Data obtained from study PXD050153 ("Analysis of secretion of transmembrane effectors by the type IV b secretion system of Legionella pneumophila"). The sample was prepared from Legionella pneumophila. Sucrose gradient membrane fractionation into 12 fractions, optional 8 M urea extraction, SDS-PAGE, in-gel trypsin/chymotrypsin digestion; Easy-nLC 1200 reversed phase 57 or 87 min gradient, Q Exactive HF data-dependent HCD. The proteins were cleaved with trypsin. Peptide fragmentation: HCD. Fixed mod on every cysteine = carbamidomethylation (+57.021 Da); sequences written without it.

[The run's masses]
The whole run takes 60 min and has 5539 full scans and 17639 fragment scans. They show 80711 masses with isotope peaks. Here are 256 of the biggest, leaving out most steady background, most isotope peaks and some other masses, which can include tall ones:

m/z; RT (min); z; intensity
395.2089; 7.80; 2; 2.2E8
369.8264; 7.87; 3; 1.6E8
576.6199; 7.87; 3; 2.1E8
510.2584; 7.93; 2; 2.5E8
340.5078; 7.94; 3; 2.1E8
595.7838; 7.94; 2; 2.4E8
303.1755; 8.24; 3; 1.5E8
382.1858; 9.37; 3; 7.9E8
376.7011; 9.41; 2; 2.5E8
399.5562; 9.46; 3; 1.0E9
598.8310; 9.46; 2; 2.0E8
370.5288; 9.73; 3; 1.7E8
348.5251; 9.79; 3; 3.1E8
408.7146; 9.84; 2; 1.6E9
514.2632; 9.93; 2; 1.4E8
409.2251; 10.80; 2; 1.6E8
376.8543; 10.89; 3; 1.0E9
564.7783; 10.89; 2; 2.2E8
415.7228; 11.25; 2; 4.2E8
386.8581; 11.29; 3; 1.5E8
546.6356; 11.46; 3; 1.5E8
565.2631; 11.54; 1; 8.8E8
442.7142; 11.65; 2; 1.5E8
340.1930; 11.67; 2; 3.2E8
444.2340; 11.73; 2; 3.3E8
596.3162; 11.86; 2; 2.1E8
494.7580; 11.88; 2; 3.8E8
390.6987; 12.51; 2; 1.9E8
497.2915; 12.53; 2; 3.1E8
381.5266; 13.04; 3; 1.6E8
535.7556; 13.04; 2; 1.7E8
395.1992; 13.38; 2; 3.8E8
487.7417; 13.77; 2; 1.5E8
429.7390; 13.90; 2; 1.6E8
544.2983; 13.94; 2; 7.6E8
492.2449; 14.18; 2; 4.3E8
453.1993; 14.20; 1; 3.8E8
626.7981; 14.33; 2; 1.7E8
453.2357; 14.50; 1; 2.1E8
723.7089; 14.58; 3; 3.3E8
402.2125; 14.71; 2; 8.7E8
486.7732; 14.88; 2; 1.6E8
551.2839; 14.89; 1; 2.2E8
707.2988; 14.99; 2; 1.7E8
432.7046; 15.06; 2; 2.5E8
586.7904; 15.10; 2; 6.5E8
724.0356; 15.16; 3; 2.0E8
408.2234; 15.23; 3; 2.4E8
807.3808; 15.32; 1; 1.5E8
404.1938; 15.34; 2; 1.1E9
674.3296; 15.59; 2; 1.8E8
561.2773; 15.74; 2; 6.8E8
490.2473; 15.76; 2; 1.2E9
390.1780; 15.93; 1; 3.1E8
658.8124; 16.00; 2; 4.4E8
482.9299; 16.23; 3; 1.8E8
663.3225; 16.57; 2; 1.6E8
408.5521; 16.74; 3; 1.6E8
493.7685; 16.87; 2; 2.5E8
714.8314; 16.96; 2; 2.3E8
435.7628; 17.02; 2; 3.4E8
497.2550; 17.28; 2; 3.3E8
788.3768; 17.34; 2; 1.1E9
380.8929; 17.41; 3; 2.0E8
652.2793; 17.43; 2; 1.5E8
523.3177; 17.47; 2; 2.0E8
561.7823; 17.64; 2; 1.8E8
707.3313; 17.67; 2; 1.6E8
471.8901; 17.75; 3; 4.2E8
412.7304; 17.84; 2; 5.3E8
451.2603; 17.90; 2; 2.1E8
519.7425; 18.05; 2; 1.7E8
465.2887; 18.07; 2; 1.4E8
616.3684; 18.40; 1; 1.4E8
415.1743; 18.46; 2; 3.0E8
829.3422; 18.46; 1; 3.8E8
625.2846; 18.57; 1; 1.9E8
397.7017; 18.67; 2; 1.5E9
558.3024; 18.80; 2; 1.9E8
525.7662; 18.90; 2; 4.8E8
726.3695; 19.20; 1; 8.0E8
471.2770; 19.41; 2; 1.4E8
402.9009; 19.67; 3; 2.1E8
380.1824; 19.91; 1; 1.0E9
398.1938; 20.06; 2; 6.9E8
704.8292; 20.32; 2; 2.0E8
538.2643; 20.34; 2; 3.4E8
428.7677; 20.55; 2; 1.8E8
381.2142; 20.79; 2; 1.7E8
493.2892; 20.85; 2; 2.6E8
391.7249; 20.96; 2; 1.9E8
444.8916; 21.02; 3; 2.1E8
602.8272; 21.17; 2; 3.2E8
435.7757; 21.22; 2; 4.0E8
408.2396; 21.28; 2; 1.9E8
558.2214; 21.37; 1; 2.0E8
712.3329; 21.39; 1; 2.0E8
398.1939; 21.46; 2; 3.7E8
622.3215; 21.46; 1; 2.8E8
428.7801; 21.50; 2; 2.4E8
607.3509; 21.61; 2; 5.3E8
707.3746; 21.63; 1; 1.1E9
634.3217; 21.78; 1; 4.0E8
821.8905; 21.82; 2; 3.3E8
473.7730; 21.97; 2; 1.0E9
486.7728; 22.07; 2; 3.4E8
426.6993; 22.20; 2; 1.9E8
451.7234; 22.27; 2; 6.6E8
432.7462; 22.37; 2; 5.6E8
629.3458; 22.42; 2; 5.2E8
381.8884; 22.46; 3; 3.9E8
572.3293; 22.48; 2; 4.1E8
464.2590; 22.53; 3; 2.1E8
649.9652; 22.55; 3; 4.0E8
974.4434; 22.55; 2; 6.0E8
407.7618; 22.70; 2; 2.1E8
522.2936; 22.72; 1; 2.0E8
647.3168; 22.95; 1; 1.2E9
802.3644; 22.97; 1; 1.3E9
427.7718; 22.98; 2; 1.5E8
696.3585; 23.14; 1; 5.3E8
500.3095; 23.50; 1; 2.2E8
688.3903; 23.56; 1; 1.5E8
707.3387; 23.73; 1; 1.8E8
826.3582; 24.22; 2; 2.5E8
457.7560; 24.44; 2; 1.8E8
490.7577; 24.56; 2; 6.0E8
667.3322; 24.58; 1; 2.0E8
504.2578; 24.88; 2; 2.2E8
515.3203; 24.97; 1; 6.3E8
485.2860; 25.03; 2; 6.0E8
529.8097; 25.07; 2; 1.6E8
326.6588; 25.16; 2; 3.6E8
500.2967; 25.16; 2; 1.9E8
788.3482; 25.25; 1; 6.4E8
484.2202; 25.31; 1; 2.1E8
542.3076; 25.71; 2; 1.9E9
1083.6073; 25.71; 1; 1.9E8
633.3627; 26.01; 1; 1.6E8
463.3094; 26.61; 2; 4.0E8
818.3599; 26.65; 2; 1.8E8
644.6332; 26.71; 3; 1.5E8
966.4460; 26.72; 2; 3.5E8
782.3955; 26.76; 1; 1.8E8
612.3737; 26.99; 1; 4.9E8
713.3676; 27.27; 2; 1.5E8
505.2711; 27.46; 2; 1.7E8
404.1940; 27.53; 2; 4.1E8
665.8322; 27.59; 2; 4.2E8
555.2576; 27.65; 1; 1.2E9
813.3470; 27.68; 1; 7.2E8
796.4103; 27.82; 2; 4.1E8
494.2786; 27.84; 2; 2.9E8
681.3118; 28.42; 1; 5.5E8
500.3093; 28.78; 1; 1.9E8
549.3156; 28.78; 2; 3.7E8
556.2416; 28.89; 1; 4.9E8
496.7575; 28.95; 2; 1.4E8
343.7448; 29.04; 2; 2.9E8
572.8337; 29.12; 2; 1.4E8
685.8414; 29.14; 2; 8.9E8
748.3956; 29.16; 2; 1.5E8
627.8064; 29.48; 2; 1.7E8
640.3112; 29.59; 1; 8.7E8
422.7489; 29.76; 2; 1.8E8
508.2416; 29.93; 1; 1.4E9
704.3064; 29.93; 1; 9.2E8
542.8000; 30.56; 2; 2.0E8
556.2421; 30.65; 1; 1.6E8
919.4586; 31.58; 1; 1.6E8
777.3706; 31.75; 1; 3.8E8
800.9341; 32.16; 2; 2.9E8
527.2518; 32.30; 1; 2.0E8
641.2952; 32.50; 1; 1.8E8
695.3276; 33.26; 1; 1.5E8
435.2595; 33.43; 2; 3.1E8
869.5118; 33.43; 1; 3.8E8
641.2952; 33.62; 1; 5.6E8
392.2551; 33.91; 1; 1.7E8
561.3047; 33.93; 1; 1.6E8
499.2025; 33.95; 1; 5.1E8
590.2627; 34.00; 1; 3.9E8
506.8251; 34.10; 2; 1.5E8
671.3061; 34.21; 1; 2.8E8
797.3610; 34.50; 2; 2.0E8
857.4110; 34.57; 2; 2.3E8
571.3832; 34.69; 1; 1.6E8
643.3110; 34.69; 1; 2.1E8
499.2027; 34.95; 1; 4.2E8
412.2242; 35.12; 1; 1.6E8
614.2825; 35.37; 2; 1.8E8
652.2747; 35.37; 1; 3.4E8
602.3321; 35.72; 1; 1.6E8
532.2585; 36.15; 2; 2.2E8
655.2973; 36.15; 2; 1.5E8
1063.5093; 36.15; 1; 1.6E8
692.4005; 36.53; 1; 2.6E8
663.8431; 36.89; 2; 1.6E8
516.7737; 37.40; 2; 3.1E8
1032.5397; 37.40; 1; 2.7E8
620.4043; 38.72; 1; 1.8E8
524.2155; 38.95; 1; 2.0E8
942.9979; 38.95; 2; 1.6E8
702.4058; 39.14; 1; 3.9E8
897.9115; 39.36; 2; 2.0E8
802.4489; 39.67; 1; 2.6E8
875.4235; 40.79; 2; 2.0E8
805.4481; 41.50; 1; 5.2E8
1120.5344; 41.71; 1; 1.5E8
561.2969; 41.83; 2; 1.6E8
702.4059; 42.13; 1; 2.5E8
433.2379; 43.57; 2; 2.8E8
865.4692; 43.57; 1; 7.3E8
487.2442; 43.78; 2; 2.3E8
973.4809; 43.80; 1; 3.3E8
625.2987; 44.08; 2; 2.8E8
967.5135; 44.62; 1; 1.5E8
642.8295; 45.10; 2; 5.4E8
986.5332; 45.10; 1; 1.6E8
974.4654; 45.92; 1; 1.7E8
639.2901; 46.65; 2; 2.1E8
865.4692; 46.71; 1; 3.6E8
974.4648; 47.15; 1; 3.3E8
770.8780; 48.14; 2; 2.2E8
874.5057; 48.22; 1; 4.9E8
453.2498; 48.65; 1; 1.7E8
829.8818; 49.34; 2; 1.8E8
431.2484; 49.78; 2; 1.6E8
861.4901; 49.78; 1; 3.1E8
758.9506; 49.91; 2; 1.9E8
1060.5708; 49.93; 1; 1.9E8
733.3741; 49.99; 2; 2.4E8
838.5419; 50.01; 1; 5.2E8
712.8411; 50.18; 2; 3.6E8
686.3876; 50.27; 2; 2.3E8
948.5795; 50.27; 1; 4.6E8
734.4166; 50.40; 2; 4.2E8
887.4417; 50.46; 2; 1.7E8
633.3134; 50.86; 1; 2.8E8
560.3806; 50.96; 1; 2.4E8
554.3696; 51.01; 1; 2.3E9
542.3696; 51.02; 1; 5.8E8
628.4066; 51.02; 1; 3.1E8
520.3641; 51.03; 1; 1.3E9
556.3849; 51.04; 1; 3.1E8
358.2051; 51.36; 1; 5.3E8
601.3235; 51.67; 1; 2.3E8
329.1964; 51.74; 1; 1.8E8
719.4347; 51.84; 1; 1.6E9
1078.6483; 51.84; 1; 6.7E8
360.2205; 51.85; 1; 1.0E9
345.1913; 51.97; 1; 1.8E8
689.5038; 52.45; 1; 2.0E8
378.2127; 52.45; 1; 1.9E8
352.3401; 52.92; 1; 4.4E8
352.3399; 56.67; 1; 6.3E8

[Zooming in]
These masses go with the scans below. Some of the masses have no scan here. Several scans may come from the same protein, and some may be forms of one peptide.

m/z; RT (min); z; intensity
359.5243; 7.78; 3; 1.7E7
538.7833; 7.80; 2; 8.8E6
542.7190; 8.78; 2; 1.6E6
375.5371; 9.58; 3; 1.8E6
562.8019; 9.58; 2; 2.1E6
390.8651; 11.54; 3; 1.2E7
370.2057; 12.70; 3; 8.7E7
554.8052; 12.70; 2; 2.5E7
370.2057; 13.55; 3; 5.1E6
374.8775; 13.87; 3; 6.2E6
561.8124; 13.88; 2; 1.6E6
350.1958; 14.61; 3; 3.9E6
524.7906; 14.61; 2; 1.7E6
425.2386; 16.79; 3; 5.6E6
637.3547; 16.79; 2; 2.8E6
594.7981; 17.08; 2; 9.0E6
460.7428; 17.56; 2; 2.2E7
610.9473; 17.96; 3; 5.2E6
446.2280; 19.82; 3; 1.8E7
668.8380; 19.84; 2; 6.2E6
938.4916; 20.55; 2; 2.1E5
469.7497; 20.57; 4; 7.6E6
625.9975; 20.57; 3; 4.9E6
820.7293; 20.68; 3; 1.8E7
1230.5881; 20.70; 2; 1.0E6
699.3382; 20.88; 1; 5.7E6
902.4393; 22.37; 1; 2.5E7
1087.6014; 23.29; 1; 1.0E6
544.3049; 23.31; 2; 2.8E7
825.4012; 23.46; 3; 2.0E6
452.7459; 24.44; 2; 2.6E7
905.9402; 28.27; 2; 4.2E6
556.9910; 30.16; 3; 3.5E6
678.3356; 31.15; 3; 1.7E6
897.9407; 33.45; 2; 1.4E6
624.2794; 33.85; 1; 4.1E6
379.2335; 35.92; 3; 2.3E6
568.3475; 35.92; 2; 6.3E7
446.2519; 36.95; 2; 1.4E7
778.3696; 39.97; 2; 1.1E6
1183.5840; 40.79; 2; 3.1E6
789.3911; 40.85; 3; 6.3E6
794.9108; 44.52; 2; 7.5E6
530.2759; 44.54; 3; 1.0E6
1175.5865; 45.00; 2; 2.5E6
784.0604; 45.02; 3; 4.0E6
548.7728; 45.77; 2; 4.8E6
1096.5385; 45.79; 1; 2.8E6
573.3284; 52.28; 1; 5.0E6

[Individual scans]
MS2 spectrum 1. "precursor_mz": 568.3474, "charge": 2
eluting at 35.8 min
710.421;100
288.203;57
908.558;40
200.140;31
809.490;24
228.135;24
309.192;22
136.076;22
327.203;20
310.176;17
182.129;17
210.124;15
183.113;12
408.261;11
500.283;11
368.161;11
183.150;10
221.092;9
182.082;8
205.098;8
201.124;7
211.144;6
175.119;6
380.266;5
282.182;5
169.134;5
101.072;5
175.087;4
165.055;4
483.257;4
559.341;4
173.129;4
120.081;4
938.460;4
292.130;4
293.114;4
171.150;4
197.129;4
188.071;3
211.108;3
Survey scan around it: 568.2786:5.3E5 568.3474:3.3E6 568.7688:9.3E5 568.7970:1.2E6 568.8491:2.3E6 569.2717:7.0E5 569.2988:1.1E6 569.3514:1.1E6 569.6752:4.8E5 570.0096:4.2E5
Call: QVVVPLPDIR (prob. 0.99)
Peak labels: 101.072 [a1], 169.134 [internal VP-28], 175.119 [y1], 183.150 [internal PL-28], 197.129 [internal VP], 200.140 [a2], 210.124 [b2-18], 211.108 [b2-17], 211.144 [internal PL], 228.135 [b2], 288.203 [y2], 309.192 [b3-18], 310.176 [b3-17], 327.203 [b3], 408.261 [b4-18], 483.257 [y4-17], 500.283 [y4], 559.341 [parent-18(2+)], 710.421 [y6], 809.490 [y7], 908.558 [y8]

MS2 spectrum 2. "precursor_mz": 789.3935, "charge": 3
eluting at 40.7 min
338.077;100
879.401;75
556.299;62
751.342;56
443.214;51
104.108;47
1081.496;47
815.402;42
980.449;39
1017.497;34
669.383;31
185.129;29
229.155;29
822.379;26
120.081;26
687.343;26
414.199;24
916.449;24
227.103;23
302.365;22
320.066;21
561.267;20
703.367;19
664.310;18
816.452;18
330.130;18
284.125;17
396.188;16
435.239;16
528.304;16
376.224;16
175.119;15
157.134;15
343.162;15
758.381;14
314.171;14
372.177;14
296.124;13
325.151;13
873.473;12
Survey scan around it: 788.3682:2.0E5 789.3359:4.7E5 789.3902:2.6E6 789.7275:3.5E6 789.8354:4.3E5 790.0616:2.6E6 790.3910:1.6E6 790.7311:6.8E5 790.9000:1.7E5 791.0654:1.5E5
Call: IAEELIFGPESVTTGASNDIM[+15.9949]R (prob. 0.99)
Peak labels: 120.081 [immonium F], 157.134 [a2], 175.119 [y1], 185.129 [b2], 227.103 [internal PE], 284.125 [internal GPE], 314.171 [b3], 330.130 [internal AEE], 343.162 [internal NDI], 372.177 [internal EEL], 435.239 [y3], 443.214 [b4], 528.304 [a5], 556.299 [b5], 664.310 [y5], 669.383 [b6], 687.343 [y6-64], 751.342 [y6], 758.381 [y7-64], 815.402 [y8-64], 816.452 [b7], 822.379 [y7], 873.473 [b8], 879.401 [y8], 916.449 [y9-64], 980.449 [y9], 1017.497 [y10-64], 1081.496 [y10]

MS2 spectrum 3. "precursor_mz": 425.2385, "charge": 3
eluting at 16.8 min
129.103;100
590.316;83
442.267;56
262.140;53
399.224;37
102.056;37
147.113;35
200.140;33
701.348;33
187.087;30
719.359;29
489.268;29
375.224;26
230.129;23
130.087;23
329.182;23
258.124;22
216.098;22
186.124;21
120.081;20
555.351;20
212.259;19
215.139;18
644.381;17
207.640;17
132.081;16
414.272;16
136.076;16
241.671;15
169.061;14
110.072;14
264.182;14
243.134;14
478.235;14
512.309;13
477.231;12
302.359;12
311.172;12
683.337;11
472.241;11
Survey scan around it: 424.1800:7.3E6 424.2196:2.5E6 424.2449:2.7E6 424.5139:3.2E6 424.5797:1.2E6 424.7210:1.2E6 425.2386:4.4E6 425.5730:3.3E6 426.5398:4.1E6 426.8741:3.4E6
Call: AKEILETNIDK (prob. 0.99)
Peak labels: 102.056 [immonium E], 129.103 [y1-18], 130.087 [y1-17], 147.113 [y1], 200.140 [b2], 215.139 [internal EI-28], 216.098 [internal TN], 243.134 [internal EI], 262.140 [y2], 311.172 [b3-18], 329.182 [b3], 375.224 [y3], 414.272 [a4], 442.267 [b4], 472.241 [y4-17], 489.268 [y4], 555.351 [b5], 590.316 [y5], 701.348 [y6-18], 719.359 [y6]

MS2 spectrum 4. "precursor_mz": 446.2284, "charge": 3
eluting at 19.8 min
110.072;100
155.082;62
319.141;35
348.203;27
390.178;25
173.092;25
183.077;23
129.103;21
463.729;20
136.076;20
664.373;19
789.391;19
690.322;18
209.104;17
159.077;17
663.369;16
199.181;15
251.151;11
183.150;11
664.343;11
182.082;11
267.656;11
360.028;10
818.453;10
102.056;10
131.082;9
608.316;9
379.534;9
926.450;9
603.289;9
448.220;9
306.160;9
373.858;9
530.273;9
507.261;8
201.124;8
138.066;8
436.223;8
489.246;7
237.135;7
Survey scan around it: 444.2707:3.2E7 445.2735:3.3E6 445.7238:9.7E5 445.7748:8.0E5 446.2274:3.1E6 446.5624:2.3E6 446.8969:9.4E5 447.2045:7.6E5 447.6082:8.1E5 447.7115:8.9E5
Call: EAPLHVSNVAHY (prob. 0.99)
Peak labels: 102.056 [a1], 110.072 [immonium H], 136.076 [immonium Y], 173.092 [a2], 182.082 [y1], 183.077 [b2-18], 209.104 [internal AH], 237.135 [internal HV], 251.151 [internal LH], 319.141 [y2], 348.203 [internal PLH], 379.534 [y10(3+)], 390.178 [y3], 463.729 [y8(2+)], 489.246 [y4], 530.273 [b5-18], 603.289 [y5], 690.322 [y6], 789.391 [y7], 926.450 [y8]

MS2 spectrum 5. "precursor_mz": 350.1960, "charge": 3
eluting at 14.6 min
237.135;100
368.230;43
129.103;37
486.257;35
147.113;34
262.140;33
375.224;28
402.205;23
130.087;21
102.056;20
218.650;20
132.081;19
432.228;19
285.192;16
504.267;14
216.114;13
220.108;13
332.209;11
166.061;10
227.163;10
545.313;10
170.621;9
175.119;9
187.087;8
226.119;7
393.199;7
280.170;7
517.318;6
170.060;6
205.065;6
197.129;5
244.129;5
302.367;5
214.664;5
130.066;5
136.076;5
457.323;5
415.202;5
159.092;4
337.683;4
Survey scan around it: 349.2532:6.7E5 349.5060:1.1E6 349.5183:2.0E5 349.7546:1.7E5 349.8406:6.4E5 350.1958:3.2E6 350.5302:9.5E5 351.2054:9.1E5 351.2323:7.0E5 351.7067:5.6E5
Call: KVGM[+15.9949]IELDK (prob. 0.99)
Peak labels: 102.056 [immonium E], 129.103 [y1-18], 130.087 [y1-17], 147.113 [y1], 244.129 [y2-18], 262.140 [y2], 285.192 [b3], 337.683 [b6(2+)], 368.230 [b4-64], 375.224 [y3], 402.205 [y7-18(2+)], 415.202 [b4-17], 432.228 [b4], 486.257 [y4-18], 504.267 [y4], 517.318 [a5], 545.313 [b5]

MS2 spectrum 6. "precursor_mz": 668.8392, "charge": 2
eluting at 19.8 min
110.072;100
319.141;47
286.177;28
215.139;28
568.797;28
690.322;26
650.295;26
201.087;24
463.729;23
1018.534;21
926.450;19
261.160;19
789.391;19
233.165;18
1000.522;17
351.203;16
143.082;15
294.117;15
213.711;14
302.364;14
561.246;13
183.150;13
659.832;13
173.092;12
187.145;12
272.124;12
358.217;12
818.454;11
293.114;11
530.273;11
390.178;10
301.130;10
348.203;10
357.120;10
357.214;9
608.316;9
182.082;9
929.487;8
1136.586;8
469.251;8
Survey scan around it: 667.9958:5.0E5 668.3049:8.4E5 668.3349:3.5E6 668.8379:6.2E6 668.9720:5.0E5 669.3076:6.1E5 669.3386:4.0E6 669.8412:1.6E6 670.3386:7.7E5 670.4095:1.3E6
Same neutral mass as scan 4, at another charge and at about the same time. The peaks in common include scan 4's y1, y2, y3, y6, y7, y8 and y8(2+).
Call: EAPLHVSNVAHY (prob. 0.99)
Peak labels: 110.072 [immonium H], 173.092 [a2], 182.082 [y1], 201.087 [b2], 301.130 [y2-18], 319.141 [y2], 348.203 [internal PLH], 390.178 [y3], 463.729 [y8(2+)], 530.273 [b5-18], 568.797 [y10(2+)], 659.832 [parent-18(2+)], 690.322 [y6], 789.391 [y7], 926.450 [y8], 929.487 [b9-18], 1000.522 [b10-18], 1018.534 [b10], 1136.586 [y10]

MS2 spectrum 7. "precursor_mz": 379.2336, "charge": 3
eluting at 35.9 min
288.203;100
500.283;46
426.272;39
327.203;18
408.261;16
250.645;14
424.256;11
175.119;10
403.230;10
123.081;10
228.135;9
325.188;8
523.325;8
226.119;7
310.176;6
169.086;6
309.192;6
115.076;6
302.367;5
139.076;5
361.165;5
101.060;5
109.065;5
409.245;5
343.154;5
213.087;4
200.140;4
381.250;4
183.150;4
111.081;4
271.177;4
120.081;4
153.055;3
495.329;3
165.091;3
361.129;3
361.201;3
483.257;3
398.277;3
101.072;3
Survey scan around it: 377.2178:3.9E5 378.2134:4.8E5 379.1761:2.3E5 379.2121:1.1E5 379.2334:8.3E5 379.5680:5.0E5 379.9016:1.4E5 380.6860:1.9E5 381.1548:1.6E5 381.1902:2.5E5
Same neutral mass as scan 1, in a different charge state and at about the same time. The peaks in common include scan 1's b2, b3, y1, y2 and y4.
Call: QVVVPLPDIR (prob. 0.99)
Peak labels: 101.072 [a1], 175.119 [y1], 200.140 [a2], 213.087 [internal PD], 228.135 [b2], 250.645 [y4(2+)], 271.177 [y2-17], 288.203 [y2], 309.192 [b3-18], 310.176 [b3-17], 327.203 [b3], 398.277 [a4], 403.230 [y3], 408.261 [b4-18], 409.245 [b4-17], 426.272 [b4], 483.257 [y4-17], 495.329 [a5], 500.283 [y4], 523.325 [b5]

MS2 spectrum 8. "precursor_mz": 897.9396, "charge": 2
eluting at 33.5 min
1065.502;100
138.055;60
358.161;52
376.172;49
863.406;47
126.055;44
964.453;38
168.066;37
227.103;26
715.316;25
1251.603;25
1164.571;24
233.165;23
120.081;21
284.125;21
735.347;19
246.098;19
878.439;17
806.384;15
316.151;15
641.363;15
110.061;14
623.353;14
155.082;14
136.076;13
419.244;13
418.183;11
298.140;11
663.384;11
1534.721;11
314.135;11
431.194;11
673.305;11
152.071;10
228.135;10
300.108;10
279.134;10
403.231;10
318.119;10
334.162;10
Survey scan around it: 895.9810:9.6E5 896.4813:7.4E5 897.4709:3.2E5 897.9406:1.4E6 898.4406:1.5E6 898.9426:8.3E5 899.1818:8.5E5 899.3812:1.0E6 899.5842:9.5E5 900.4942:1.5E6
Call: IFGPESVTTGASNDIMR (prob. 0.99)
Peak labels: 120.081 [immonium F], 233.165 [a2], 284.125 [internal GPE], 298.140 [internal ESV-18], 314.135 [internal PES], 316.151 [internal ESV], 419.244 [y3], 431.194 [internal FGPE], 735.347 [y6], 806.384 [y7], 863.406 [y8], 964.453 [y9], 1065.502 [y10], 1164.571 [y11], 1251.603 [y12], 1534.721 [y15]

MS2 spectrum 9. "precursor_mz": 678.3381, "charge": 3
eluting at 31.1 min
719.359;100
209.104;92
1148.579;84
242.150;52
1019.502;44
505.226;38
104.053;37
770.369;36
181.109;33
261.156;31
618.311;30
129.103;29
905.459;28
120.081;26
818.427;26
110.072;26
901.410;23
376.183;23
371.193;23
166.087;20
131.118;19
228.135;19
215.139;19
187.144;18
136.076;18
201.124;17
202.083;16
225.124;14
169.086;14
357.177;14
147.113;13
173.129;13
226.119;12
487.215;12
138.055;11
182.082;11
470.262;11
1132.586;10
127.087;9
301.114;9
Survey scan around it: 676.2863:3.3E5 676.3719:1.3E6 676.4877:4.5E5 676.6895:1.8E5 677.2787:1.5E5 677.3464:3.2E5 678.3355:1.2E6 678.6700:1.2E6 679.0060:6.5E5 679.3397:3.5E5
Call: LQEVDQGMINSVTIEDNK (prob. 0.99)
Peak labels: 104.053 [immonium M], 129.103 [y1-18], 147.113 [y1], 173.129 [internal VT-28], 187.144 [internal TI-28], 201.124 [internal VT], 202.083 [internal NS], 215.139 [internal TI], 225.124 [b2-17], 228.135 [internal IN], 242.150 [b2], 261.156 [y2], 301.114 [internal DQG], 357.177 [internal QEV], 371.193 [b3], 376.183 [y3], 470.262 [b4], 487.215 [y4-18], 505.226 [y4], 618.311 [y5], 719.359 [y6], 770.369 [b7], 818.427 [y7], 901.410 [b8], 905.459 [y8], 1019.502 [y9], 1132.586 [y10]

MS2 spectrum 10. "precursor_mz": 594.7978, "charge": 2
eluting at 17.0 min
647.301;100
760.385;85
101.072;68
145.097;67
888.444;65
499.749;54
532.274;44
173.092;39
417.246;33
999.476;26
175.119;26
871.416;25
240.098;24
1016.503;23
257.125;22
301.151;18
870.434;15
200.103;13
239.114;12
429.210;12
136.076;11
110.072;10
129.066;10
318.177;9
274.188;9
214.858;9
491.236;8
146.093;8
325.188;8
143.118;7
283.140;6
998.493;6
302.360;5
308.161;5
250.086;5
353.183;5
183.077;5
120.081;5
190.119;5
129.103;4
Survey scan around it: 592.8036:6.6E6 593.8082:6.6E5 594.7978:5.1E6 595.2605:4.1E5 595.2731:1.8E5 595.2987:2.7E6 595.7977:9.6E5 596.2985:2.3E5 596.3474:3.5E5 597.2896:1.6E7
Call: TAQQIDDE[+14.0157]VR (prob. 0.90)
Peak labels: 101.072 [immonium Q], 145.097 [a2], 173.092 [b2], 175.119 [y1], 200.103 [internal AQ], 257.125 [internal QQ], 274.188 [y2], 283.140 [b3-18], 301.151 [b3], 417.246 [y3], 429.210 [b4], 499.749 [y8-18(2+)], 532.274 [y4], 647.301 [y5], 760.385 [y6], 870.434 [y7-18], 871.416 [y7-17], 888.444 [y7], 998.493 [y8-18], 999.476 [y8-17], 1016.503 [y8]

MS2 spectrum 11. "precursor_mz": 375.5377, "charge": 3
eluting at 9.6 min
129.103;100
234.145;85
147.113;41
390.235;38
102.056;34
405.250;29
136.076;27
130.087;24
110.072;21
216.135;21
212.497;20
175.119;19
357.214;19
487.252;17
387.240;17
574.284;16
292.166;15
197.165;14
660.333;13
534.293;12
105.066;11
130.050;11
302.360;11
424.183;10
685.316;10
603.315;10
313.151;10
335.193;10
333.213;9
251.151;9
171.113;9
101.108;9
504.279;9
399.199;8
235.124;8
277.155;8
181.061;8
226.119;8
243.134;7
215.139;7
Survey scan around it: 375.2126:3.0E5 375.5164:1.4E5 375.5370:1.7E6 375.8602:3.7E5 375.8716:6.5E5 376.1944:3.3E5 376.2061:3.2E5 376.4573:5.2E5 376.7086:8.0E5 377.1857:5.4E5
Call: KYLESNGVSK (prob. 0.99)
Peak labels: 101.108 [a1], 102.056 [immonium E], 129.103 [y1-18], 130.087 [y1-17], 136.076 [immonium Y], 147.113 [y1], 215.139 [internal LE-28], 216.135 [y2-18], 234.145 [y2], 243.134 [internal LE], 277.155 [internal YL], 292.166 [b2], 333.213 [y3], 387.240 [b3-18], 390.235 [y4], 405.250 [b3], 487.252 [y5-17], 504.279 [y5], 534.293 [b4], 574.284 [y6-17], 603.315 [b5-18]

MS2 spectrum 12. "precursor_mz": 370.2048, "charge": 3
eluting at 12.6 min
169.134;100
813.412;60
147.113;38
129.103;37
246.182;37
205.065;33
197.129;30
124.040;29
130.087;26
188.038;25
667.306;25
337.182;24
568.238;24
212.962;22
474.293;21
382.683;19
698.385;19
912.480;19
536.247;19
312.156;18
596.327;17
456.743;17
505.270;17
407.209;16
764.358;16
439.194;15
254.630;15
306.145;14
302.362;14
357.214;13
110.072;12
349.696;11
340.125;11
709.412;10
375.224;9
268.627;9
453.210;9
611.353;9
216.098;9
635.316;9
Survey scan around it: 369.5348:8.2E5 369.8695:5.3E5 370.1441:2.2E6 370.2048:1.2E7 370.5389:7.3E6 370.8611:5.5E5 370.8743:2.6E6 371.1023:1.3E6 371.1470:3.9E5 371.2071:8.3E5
Call: VPVDSHVEVK (prob. 0.99)
Peak labels: 110.072 [immonium H], 129.103 [y1-18], 130.087 [y1-17], 147.113 [y1], 169.134 [a2], 197.129 [b2], 246.182 [y2], 312.156 [internal PVD], 337.182 [y9(3+)], 340.125 [internal DSH], 349.696 [y6(2+)], 357.214 [y3-18], 375.224 [y3], 407.209 [y7(2+)], 439.194 [internal VDSH], 453.210 [internal SHVE], 456.743 [y8(2+)], 474.293 [y4], 505.270 [y9(2+)], 536.247 [internal PVDSH], 611.353 [y5], 635.316 [b6], 698.385 [y6], 813.412 [y7], 912.480 [y8]

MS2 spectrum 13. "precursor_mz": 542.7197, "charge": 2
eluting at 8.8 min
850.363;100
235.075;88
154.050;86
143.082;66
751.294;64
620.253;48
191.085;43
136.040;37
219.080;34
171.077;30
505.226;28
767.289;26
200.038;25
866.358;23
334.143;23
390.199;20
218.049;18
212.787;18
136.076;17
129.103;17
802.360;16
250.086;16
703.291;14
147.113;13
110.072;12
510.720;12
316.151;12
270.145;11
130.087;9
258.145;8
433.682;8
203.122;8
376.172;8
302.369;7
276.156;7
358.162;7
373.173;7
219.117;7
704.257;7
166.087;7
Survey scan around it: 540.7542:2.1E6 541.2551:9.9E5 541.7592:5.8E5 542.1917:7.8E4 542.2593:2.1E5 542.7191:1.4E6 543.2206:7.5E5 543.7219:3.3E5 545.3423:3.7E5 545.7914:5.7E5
Call: SM[+15.9949]VMDDNEK (prob. 0.99)
Peak labels: 129.103 [y1-18], 130.087 [y1-17], 147.113 [y1], 171.077 [b2-64], 235.075 [b2], 258.145 [y2-18], 270.145 [b3-64], 276.156 [y2], 334.143 [b3], 373.173 [y3-17], 390.199 [y3], 505.226 [y4], 510.720 [parent-64(2+)], 620.253 [y5], 751.294 [y6], 850.363 [y7]

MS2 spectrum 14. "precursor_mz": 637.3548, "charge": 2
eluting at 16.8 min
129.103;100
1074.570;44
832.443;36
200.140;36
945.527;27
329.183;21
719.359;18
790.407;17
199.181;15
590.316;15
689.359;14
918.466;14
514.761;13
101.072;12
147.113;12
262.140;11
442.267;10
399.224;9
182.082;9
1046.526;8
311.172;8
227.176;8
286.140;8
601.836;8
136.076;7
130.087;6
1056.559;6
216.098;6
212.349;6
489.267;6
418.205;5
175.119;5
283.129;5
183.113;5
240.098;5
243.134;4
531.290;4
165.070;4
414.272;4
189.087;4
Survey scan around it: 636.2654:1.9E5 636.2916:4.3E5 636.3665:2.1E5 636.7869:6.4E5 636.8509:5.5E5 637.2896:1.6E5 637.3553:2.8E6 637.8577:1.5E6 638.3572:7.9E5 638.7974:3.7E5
Same neutral mass as scan 3, at another charge and at about the same time. Recurring here: that scan's b2, b3, b4, y1, y2, y4, y5 and y6.
Call: AKEILETNIDK (prob. 0.99)
Peak labels: 129.103 [y1-18], 130.087 [y1-17], 147.113 [y1], 183.113 [b2-17], 199.181 [internal IL-28], 200.140 [b2], 216.098 [internal TN], 227.176 [internal IL], 243.134 [internal EI], 262.140 [y2], 311.172 [b3-18], 329.183 [b3], 414.272 [a4], 442.267 [b4], 489.267 [y4], 590.316 [y5], 601.836 [y10(2+)], 719.359 [y6], 832.443 [y7], 945.527 [y8], 1056.559 [y9-18], 1074.570 [y9]

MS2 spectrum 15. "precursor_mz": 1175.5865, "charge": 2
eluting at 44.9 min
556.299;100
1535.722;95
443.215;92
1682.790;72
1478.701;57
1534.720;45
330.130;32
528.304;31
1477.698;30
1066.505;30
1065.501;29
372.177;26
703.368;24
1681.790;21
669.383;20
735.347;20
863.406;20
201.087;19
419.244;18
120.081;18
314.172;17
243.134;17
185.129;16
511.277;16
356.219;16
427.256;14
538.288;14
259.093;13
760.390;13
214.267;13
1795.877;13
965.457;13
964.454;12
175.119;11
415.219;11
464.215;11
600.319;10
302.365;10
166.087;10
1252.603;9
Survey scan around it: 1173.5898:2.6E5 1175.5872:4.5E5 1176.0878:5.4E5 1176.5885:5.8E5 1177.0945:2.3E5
Against scan 2, this peptide measures about 16.00 Da lighter. The peaks in common include scan 2's b2, b3, b4, b5, b6 and y1. Moved by the same mass: that scan's y3 to 419.244, y6 to 735.347, y8 to 863.406, y9 to 964.454, y10 to 1065.501.
Call: IAEELIFGPESVTTGASNDIMR (prob. 0.99)
Peak labels: 120.081 [immonium F], 175.119 [y1], 185.129 [b2], 201.087 [internal AE], 243.134 [internal EL], 259.093 [internal EE], 314.172 [b3], 330.130 [internal AEE], 356.219 [internal ELI], 372.177 [internal EEL], 415.219 [a4], 419.244 [y3], 443.215 [b4], 528.304 [a5], 538.288 [b5-18], 556.299 [b5], 669.383 [b6], 735.347 [y6], 863.406 [y8], 964.454 [y9], 965.457 [y9 13C], 1065.501 [y10], 1066.505 [y10 13C], 1477.698 [y14], 1534.720 [y15], 1681.790 [y16]

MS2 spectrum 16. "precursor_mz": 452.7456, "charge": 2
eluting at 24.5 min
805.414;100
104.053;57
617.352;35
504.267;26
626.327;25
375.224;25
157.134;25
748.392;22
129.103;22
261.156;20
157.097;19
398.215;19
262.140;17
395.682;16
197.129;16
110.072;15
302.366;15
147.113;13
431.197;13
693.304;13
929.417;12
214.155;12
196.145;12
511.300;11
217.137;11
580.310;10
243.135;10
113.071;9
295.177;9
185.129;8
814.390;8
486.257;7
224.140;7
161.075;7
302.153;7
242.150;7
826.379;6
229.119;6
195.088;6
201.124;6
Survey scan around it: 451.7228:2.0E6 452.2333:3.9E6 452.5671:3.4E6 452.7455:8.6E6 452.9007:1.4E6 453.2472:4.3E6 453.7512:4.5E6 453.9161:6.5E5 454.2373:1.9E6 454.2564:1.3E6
Relative to scan 5, the neutral mass is about 144.09 Da lighter. The peaks in common include scan 5's y1, y2, y3 and y4.
Call: VGMIELDK (prob. 0.99)
Peak labels: 104.053 [immonium M], 129.103 [a2], 147.113 [y1], 157.097 [b2], 201.124 [internal LD-28], 229.119 [internal LD], 243.135 [internal IE], 262.140 [y2], 302.153 [internal GMI], 375.224 [y3], 431.197 [internal GMIE], 486.257 [y4-18], 504.267 [y4], 617.352 [y5], 748.392 [y6], 805.414 [y7]

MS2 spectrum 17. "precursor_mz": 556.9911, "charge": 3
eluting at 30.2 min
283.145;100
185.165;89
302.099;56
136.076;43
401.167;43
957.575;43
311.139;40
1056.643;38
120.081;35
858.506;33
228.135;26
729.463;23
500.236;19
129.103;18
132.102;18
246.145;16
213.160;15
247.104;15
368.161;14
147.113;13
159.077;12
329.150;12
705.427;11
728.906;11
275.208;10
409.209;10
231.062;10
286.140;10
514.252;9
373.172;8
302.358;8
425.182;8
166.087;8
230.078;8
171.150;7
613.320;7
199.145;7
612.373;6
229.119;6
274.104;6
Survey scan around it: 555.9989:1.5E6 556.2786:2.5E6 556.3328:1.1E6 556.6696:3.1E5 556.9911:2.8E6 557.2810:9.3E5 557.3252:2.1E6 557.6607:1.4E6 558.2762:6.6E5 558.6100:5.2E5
Call: VIDDAVVVEGGNLIKK (prob. 0.99)
Peak labels: 129.103 [y1-18], 147.113 [y1], 185.165 [a2], 213.160 [b2], 275.208 [y2], 286.140 [internal DAV], 302.099 [internal DDA], 401.167 [internal DDAV], 514.252 [b5], 613.320 [b6], 728.906 [y14(2+)], 729.463 [y7], 858.506 [y8], 957.575 [y9], 1056.643 [y10]

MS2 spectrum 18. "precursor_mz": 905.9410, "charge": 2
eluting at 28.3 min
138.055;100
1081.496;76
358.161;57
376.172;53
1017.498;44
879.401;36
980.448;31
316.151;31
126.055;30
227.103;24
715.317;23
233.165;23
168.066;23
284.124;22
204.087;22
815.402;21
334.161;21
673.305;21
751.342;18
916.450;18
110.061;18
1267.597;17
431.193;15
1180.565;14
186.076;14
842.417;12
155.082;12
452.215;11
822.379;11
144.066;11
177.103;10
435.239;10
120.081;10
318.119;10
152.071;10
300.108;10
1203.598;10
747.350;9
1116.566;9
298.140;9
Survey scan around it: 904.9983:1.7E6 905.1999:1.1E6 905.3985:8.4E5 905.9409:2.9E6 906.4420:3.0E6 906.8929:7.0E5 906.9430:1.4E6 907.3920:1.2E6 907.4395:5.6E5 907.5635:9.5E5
Relative to scan 8, this peptide measures about 16.00 Da heavier. Shifted by that mass: scan 8's y3 to 435.239, y6 to 751.342, y7 to 822.379, y8 to 879.401, y9 to 980.448.
Call: IFGPESVTTGASNDIM[+15.9949]R (prob. 0.99)
Peak labels: 120.081 [immonium F], 233.165 [a2], 284.124 [internal GPE], 298.140 [internal ESV-18], 316.151 [internal ESV], 431.193 [internal FGPE], 435.239 [y3], 747.350 [y14(2+)], 751.342 [y6], 815.402 [y8-64], 822.379 [y7], 879.401 [y8], 916.450 [y9-64], 980.448 [y9], 1017.498 [y10-64], 1081.496 [y10], 1116.566 [y11-64], 1180.565 [y11], 1203.598 [y12-64], 1267.597 [y12]

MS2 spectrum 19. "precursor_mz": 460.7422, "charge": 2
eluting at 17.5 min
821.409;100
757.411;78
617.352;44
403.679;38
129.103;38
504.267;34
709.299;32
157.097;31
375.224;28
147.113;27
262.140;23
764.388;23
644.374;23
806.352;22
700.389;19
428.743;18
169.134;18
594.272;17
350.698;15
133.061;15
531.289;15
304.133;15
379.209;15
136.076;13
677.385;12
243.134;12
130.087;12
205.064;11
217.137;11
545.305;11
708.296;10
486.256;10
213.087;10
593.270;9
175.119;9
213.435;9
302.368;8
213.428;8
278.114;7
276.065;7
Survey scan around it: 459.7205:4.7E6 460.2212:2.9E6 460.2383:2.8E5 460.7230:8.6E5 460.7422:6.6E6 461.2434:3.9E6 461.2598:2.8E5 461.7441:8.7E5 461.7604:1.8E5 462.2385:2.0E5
Against scan 16, this peptide measures about 15.99 Da heavier. The peaks in common include scan 16's b2, y1, y2, y3, y4 and y5. Moved by the same mass: that scan's y6 to 764.388, y7 to 821.409.
Call: VGM[+15.9949]IELDK (prob. 0.99)
Peak labels: 129.103 [a2], 130.087 [y1-17], 147.113 [y1], 157.097 [b2], 205.064 [internal GM[+15.9949]], 243.134 [internal IE], 262.140 [y2], 304.133 [b3], 375.224 [y3], 428.743 [parent-64(2+)], 486.256 [y4-18], 504.267 [y4], 617.352 [y5], 700.389 [y6-64], 757.411 [y7-64], 764.388 [y6], 821.409 [y7]

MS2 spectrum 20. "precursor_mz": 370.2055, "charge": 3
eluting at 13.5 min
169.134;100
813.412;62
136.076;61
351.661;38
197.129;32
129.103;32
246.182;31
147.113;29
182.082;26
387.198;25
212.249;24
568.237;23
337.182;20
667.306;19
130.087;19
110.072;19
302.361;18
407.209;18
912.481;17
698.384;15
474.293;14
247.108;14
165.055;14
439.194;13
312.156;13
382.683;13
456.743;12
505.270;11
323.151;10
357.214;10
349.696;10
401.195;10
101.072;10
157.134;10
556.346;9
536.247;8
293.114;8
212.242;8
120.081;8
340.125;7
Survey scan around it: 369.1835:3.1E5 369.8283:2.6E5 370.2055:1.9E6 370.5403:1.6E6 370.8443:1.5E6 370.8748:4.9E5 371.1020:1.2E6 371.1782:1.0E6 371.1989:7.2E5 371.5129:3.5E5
The same precursor as scan 12. Recurring here: that scan's y6, y6(2+), y7, y7(2+), y8, y8(2+), y9(2+) and y9(3+).
Call: VPVDSHVEVK (prob. 0.99)
Peak labels: 110.072 [immonium H], 129.103 [y1-18], 130.087 [y1-17], 147.113 [y1], 169.134 [a2], 197.129 [b2], 246.182 [y2], 312.156 [internal PVD], 337.182 [y9(3+)], 340.125 [internal DSH], 349.696 [y6(2+)], 357.214 [y3-18], 407.209 [y7(2+)], 439.194 [internal VDSH], 456.743 [y8(2+)], 474.293 [y4], 505.270 [y9(2+)], 536.247 [internal PVDSH], 698.384 [y6], 813.412 [y7], 912.481 [y8]

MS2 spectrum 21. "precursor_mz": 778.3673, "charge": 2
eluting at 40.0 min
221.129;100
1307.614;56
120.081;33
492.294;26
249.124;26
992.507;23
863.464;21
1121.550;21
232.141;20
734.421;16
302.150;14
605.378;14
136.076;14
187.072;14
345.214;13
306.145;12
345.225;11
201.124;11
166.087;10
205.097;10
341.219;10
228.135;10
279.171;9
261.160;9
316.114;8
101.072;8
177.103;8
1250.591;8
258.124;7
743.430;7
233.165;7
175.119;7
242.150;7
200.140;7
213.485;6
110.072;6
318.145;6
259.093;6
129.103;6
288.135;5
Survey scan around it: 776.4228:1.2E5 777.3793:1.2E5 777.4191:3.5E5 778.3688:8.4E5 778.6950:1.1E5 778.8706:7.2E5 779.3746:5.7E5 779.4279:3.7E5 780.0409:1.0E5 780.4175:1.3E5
Call: TFGEEEEEIFLGR (prob. 0.99)
Peak labels: 120.081 [immonium F], 175.119 [y1], 177.103 [internal FG-28], 187.072 [internal GE], 205.097 [internal FG], 221.129 [a2], 232.141 [y2], 233.165 [internal IF-28], 249.124 [b2], 259.093 [internal EE], 261.160 [internal IF], 288.135 [b3-18], 306.145 [b3], 316.114 [internal GEE], 345.225 [y3], 492.294 [y4], 605.378 [y5], 734.421 [y6], 863.464 [y7], 992.507 [y8], 1121.550 [y9], 1250.591 [y10], 1307.614 [y11]

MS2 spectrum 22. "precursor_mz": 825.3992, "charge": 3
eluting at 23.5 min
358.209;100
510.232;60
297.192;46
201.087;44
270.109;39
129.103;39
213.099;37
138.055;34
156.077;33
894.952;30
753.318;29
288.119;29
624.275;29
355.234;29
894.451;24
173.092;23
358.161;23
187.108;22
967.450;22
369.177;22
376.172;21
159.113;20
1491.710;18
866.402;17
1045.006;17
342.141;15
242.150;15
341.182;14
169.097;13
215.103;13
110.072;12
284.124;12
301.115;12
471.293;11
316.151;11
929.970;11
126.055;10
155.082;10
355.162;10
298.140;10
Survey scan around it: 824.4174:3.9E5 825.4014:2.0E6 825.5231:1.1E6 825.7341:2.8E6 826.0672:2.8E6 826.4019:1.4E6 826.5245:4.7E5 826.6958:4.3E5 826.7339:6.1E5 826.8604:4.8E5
Call: AESVNDAPVKPVNGETIENPAEGH (prob. 0.99)
Peak labels: 110.072 [immonium H], 156.077 [y1], 159.113 [internal SV-28], 169.097 [internal AP], 173.092 [a2], 187.108 [internal SV], 201.087 [b2], 213.099 [y2], 270.109 [b3-18], 284.124 [internal DAP], 288.119 [b3], 298.140 [internal PAE], 301.115 [internal NDA], 316.151 [internal ESV], 342.141 [y3], 355.162 [internal PAEG], 369.177 [b4-18], 510.232 [y5], 624.275 [y6], 753.318 [y7], 866.402 [y8], 894.451 [y17(2+)], 894.952 [y17(2+) 13C], 929.970 [y18(2+)], 967.450 [y9]

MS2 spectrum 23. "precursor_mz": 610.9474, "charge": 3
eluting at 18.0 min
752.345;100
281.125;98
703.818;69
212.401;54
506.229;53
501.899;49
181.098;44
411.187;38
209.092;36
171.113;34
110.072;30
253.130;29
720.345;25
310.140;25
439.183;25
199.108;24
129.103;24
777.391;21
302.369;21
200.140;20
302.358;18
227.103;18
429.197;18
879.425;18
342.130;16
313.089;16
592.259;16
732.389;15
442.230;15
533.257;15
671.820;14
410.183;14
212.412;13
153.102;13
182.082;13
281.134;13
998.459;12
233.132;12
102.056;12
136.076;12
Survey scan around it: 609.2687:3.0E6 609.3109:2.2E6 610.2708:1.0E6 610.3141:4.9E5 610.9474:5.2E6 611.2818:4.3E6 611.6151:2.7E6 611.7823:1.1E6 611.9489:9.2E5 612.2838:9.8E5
Call: EPTPPEDWGSTKPM[+15.9949]DK (prob. 0.90)
Peak labels: 102.056 [a1], 129.103 [y1-18], 199.108 [a2], 209.092 [b2-18], 227.103 [b2], 310.140 [b3-18], 342.130 [internal PED], 439.183 [internal PPED], 442.230 [y4-64], 501.899 [y13(3+)], 506.229 [y4], 533.257 [y9(2+)], 671.820 [y12-64(2+)], 703.818 [y12(2+)], 720.345 [y13-64(2+)], 752.345 [y13(2+)], 879.425 [y8]

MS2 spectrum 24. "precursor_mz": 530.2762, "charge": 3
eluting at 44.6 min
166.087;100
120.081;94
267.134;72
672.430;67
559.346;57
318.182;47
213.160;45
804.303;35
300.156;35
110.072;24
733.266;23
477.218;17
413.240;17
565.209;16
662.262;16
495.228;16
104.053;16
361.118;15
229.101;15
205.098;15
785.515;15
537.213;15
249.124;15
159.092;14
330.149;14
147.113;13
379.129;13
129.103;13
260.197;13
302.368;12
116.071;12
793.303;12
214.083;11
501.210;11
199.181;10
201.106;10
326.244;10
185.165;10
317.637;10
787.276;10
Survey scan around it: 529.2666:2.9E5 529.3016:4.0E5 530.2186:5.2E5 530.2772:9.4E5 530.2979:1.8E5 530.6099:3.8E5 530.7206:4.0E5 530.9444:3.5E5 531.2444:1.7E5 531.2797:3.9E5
Call: MPM[+15.9949]QDNALLGELLK (prob. 0.95)
Peak labels: 104.053 [immonium M], 129.103 [y1-18], 147.113 [y1], 201.106 [a2], 229.101 [b2], 260.197 [y2], 300.156 [internal LGE], 413.240 [internal LLGE], 559.346 [y5], 672.430 [y6], 733.266 [b6], 785.515 [y7], 787.276 [b7-17], 804.303 [b7]

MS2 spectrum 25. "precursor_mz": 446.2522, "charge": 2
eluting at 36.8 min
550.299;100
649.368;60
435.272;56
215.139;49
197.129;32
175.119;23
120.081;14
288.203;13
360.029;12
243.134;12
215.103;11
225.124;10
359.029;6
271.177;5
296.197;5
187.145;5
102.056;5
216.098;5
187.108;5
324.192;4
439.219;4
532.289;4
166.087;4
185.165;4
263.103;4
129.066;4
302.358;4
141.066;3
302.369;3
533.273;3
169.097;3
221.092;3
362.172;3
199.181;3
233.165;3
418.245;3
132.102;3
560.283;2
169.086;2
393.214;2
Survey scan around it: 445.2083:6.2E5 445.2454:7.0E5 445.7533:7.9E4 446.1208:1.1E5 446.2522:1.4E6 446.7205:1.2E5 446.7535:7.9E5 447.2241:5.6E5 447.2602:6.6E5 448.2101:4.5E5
Call: ELVDFLR (prob. 0.99)
Peak labels: 102.056 [a1], 120.081 [immonium F], 175.119 [y1], 187.108 [internal VD-28], 215.103 [internal VD], 215.139 [a2], 225.124 [b2-18], 243.134 [b2], 263.103 [internal DF], 271.177 [y2-17], 288.203 [y2], 324.192 [b3-18], 362.172 [internal VDF], 418.245 [y3-17], 435.272 [y3], 439.219 [b4-18], 532.289 [y4-18], 533.273 [y4-17], 550.299 [y4], 649.368 [y5]

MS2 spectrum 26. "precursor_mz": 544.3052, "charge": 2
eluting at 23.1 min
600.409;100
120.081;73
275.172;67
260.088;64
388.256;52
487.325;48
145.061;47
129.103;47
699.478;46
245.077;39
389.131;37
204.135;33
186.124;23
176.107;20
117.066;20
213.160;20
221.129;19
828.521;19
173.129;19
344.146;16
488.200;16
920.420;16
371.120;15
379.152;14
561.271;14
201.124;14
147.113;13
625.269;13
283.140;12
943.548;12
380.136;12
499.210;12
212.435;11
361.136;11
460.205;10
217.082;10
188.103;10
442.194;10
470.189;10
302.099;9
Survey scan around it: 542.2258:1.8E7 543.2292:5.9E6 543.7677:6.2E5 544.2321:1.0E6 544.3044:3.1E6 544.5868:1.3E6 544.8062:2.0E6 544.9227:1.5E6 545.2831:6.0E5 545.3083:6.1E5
Call: SGDEVIVIAGK (prob. 0.99)
Peak labels: 117.066 [a2], 129.103 [y1-18], 145.061 [b2], 147.113 [y1], 186.124 [y2-18], 204.135 [y2], 213.160 [internal VI], 217.082 [internal DE-28], 245.077 [internal DE], 260.088 [b3], 275.172 [y3], 302.099 [internal GDE], 344.146 [internal DEV], 361.136 [a4], 371.120 [b4-18], 388.256 [y4], 389.131 [b4], 460.205 [a5], 470.189 [b5-18], 487.325 [y5], 488.200 [b5], 600.409 [y6], 699.478 [y7], 828.521 [y8], 943.548 [y9]

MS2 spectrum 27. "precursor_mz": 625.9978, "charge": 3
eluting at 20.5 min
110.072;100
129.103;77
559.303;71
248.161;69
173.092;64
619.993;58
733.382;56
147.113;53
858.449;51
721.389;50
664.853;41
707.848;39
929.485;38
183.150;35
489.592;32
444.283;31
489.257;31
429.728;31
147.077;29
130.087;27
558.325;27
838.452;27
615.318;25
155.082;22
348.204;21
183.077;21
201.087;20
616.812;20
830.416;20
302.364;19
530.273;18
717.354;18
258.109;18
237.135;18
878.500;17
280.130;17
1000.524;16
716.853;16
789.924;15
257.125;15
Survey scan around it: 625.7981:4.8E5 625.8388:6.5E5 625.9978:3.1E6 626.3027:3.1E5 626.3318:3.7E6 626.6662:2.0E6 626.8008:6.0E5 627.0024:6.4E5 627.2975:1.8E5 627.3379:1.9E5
Compared with scan 6, this peptide measures about 539.31 Da heavier. Recurring here: that scan's b2. Moved by the same mass, divided by the ion's charge: scan 6's y1 to 721.389 (y6 here), y2 to 858.449 (y7 here), y3 to 929.485 (y8 here), y8(2+) to 733.382 (y13(2+) here), y10(2+) to 838.452 (y15(2+) here).
Call: EAPLHVSNVAHYNPVTK (prob. 0.99)
Peak labels: 110.072 [immonium H], 129.103 [y1-18], 130.087 [y1-17], 147.113 [y1], 173.092 [a2], 183.077 [b2-18], 201.087 [b2], 237.135 [internal HV], 248.161 [y2], 280.130 [b3-18], 348.204 [internal PLH], 429.728 [y7(2+)], 444.283 [y4], 530.273 [b5-18], 558.325 [y5], 559.303 [y15(3+)], 615.318 [y11(2+)], 619.993 [parent-18(3+)], 664.853 [y12(2+)], 707.848 [b13-18(2+)], 716.853 [b13(2+)], 717.354 [b13(2+) 13C], 721.389 [y6], 733.382 [y13(2+)], 789.924 [y14(2+)], 830.416 [b8-18], 838.452 [y15(2+)], 858.449 [y7], 929.485 [y8], 1000.524 [b10-18]

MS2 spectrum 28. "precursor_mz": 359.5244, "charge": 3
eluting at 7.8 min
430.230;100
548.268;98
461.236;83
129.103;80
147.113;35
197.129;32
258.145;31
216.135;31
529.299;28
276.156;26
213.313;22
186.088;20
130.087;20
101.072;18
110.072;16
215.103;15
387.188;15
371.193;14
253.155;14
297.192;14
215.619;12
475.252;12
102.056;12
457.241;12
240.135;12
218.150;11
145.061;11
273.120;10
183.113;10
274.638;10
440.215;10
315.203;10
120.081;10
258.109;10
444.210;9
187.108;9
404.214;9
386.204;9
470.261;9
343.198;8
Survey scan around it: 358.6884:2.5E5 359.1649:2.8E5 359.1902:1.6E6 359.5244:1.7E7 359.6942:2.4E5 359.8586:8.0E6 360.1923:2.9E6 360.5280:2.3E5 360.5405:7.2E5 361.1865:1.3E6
Call: SKVDVSGQEK (prob. 0.99)
Peak labels: 101.072 [immonium Q], 102.056 [immonium E], 129.103 [y1-18], 130.087 [y1-17], 145.061 [internal SG], 147.113 [y1], 186.088 [internal GQ], 187.108 [internal VS], 215.103 [internal VD], 215.619 [b4(2+)], 216.135 [b2], 258.109 [internal QE], 258.145 [y2-18], 273.120 [internal SGQ], 274.638 [y5(2+)], 276.156 [y2], 297.192 [b3-18], 315.203 [b3], 343.198 [internal KVD], 386.204 [y3-18], 387.188 [y3-17], 404.214 [y3], 430.230 [b4], 444.210 [y4-17], 461.236 [y4], 529.299 [b5], 548.268 [y5]

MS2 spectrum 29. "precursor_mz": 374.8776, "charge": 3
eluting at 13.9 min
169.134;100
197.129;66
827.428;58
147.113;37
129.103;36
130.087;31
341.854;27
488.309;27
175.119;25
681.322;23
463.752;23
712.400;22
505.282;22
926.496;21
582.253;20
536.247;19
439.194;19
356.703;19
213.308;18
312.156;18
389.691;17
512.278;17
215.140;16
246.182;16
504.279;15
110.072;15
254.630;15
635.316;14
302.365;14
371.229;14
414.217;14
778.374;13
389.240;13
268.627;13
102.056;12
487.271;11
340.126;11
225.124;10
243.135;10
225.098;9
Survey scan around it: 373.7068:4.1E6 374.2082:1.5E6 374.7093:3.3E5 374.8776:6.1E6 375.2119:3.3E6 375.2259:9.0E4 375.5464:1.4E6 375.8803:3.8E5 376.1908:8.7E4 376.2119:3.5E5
Compared with scan 20, the neutral mass is about 14.02 Da heavier. The peaks in common include that scan's b2, y1 and y2. Moved by the same mass, divided by the ion's charge: that scan's y4 to 488.309, y6 to 712.400, y6(2+) to 356.703, y7 to 827.428, y7(2+) to 414.217.
Call: VPVDSHVE[+14.0157]VK (prob. 0.90)
Peak labels: 110.072 [immonium H], 129.103 [y1-18], 130.087 [y1-17], 147.113 [y1], 169.134 [a2], 197.129 [b2], 215.140 [internal VE[+14.0157]-28], 225.098 [internal SH], 225.124 [internal VE[+14.0157]-18], 243.135 [internal VE[+14.0157]], 246.182 [y2], 312.156 [internal PVD], 340.126 [internal DSH], 341.854 [y9(3+)], 356.703 [y6(2+)], 371.229 [y3-18], 389.240 [y3], 414.217 [y7(2+)], 439.194 [internal VDSH], 463.752 [y8(2+)], 488.309 [y4], 512.278 [y9(2+)], 536.247 [internal PVDSH], 635.316 [b6], 712.400 [y6], 827.428 [y7], 926.496 [y8]

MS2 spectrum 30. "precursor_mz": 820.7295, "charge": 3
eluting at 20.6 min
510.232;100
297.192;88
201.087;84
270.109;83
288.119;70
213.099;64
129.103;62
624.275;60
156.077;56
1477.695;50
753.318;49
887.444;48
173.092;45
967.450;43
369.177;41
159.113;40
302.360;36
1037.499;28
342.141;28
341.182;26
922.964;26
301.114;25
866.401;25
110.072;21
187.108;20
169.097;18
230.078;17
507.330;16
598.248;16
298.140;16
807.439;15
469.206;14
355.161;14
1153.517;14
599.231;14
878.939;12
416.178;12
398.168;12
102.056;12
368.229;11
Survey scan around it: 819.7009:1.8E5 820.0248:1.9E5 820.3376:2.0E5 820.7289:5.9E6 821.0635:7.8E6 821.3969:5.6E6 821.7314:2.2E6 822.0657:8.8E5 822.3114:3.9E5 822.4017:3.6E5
Call: AESVNDAPAKPINGETIENPAEGH (prob. 0.99)
Peak labels: 102.056 [immonium E], 110.072 [immonium H], 156.077 [y1], 159.113 [internal SV-28], 169.097 [internal AP], 173.092 [a2], 187.108 [internal SV], 201.087 [b2], 213.099 [y2], 230.078 [internal ND], 270.109 [b3-18], 288.119 [b3], 297.192 [internal PAK], 298.140 [internal PAE], 301.114 [internal NDA], 342.141 [y3], 355.161 [internal DAPA], 368.229 [internal APAK], 369.177 [b4-18], 398.168 [internal NDAP], 416.178 [internal SVND], 507.330 [internal PAKPI], 510.232 [y5], 598.248 [b6-18], 599.231 [b6-17], 624.275 [y6], 753.318 [y7], 866.401 [y8], 887.444 [y17(2+)], 922.964 [y18(2+)], 967.450 [y9], 1037.499 [y20(2+)], 1153.517 [y11], 1477.695 [y14]

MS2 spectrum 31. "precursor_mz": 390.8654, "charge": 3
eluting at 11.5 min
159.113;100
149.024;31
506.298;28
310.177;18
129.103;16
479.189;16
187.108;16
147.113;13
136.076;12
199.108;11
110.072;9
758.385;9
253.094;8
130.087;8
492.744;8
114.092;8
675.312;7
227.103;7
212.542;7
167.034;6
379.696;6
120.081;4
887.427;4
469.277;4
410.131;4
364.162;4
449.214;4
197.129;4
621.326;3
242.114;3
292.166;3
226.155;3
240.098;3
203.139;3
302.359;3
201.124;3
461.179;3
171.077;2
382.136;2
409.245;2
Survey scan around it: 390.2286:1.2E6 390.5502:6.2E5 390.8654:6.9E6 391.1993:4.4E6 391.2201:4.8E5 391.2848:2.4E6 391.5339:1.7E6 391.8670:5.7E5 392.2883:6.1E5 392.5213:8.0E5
Call: SVPEHDPVYK (prob. 0.99)
Peak labels: 110.072 [immonium H], 129.103 [y1-18], 130.087 [y1-17], 136.076 [immonium Y], 147.113 [y1], 159.113 [a2], 187.108 [b2], 197.129 [internal VP], 199.108 [internal PE-28], 227.103 [internal PE], 253.094 [internal HD], 292.166 [y2-18], 310.177 [y2], 364.162 [internal PEH], 379.696 [y6(2+)], 382.136 [internal EHD], 409.245 [y3], 449.214 [internal HDPV], 479.189 [internal PEHD], 492.744 [y8(2+)], 506.298 [y4], 621.326 [y5], 675.312 [internal PEHDPV], 758.385 [y6], 887.427 [y7]

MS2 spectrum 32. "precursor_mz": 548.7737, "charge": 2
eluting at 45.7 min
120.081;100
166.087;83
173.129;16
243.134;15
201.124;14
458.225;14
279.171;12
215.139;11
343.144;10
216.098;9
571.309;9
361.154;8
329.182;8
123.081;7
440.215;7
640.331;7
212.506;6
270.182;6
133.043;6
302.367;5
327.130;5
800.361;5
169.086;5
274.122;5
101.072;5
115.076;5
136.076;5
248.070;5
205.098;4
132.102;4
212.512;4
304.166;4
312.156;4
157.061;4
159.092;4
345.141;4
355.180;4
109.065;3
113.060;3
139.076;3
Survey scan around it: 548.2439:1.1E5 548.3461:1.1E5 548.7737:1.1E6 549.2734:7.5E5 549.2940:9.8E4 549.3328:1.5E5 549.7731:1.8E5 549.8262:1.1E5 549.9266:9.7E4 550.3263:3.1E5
Call: LESQLCSLF (prob. 0.99)
Peak labels: 101.072 [immonium Q], 120.081 [immonium F], 133.043 [immonium C(cam)], 166.087 [y1], 173.129 [internal SL-28], 201.124 [internal SL], 215.139 [a2], 216.098 [internal SQ], 243.134 [b2], 248.070 [internal CS], 274.122 [internal LC], 279.171 [y2], 312.156 [b3-18], 327.130 [internal ESQ-18], 329.182 [internal SQL], 343.144 [internal LCS-18], 345.141 [internal ESQ], 361.154 [internal LCS], 440.215 [b4-18], 458.225 [b4], 571.309 [b5], 800.361 [b7-18]

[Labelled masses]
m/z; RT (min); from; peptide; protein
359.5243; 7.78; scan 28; SKVDVSGQEK; ftsH
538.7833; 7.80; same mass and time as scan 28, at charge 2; SKVDVSGQEK; ftsH
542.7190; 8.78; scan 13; SM[+15.9949]VMDDNEK; ftsH
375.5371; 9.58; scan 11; KYLESNGVSK; rplX
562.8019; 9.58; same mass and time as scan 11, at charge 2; KYLESNGVSK; rplX
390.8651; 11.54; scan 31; SVPEHDPVYK; ftsH
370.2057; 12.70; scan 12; VPVDSHVEVK; ftsH
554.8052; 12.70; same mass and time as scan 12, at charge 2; VPVDSHVEVK; ftsH
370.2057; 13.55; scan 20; VPVDSHVEVK; ftsH
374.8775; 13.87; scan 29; VPVDSHVE[+14.0157]VK; ftsH
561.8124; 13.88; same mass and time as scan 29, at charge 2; VPVDSHVE[+14.0157]VK; ftsH
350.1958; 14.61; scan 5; KVGM[+15.9949]IELDK; ftsH
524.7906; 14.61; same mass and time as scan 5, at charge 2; KVGM[+15.9949]IELDK; ftsH
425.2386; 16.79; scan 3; AKEILETNIDK; ftsH
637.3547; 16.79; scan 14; AKEILETNIDK; ftsH
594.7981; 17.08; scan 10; TAQQIDDE[+14.0157]VR; ftsH
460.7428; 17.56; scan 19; VGM[+15.9949]IELDK; ftsH
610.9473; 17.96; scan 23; EPTPPEDWGSTKPM[+15.9949]DK; ftsH
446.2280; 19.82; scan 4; EAPLHVSNVAHY; rplX
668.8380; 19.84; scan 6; EAPLHVSNVAHY; rplX
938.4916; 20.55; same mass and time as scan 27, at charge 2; EAPLHVSNVAHYNPVTK; rplX
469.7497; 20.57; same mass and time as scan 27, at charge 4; EAPLHVSNVAHYNPVTK; rplX
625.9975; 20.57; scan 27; EAPLHVSNVAHYNPVTK; rplX
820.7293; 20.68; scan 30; AESVNDAPAKPINGETIENPAEGH; ftsH
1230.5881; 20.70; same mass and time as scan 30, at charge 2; AESVNDAPAKPINGETIENPAEGH; ftsH
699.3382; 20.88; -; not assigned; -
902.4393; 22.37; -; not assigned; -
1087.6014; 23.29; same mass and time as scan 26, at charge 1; SGDEVIVIAGK; rplX
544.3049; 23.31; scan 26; SGDEVIVIAGK; rplX
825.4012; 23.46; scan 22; AESVNDAPVKPVNGETIENPAEGH; a variant or close relative of ftsH
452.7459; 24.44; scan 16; VGMIELDK; ftsH
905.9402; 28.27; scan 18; IFGPESVTTGASNDIM[+15.9949]R; ftsH
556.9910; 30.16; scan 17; VIDDAVVVEGGNLIKK; rplX
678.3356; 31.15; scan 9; LQEVDQGMINSVTIEDNK; ftsH
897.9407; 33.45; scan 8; IFGPESVTTGASNDIMR; ftsH
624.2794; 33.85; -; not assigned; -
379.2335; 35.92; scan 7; QVVVPLPDIR; ftsH
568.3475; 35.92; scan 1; QVVVPLPDIR; ftsH
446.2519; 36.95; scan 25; ELVDFLR; ftsH
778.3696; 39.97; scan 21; TFGEEEEEIFLGR; ftsH
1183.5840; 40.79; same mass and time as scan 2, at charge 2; IAEELIFGPESVTTGASNDIM[+15.9949]R; ftsH
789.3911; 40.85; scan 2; IAEELIFGPESVTTGASNDIM[+15.9949]R; ftsH
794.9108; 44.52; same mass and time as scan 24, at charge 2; MPM[+15.9949]QDNALLGELLK; ftsH
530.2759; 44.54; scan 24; MPM[+15.9949]QDNALLGELLK; ftsH
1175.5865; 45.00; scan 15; IAEELIFGPESVTTGASNDIMR; ftsH
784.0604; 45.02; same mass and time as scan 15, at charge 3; IAEELIFGPESVTTGASNDIMR; ftsH
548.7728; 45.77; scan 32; LESQLCSLF; ftsH
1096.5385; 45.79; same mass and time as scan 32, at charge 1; LESQLCSLF; ftsH
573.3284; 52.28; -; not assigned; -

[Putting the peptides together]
- Scans 1, 2, 3, 5, 7, 8, 9, 10, 12, 13, 14, 15, 16, 18, 19, 20, 21, 22, 23, 24, 25, 28, 29, 30, 31 and 32: 19 peptides of ATP-dependent zinc metalloprotease FtsH (ftsH, A0AAN5T7W4) or of its close relatives.
- Scans 4, 6, 11, 17, 26 and 27: 5 peptides of Large ribosomal subunit protein uL24 (rplX, Q5ZYN2). These scans cover residues 6-16, 27-42, 61-77 and 85-94 of its 109 residues.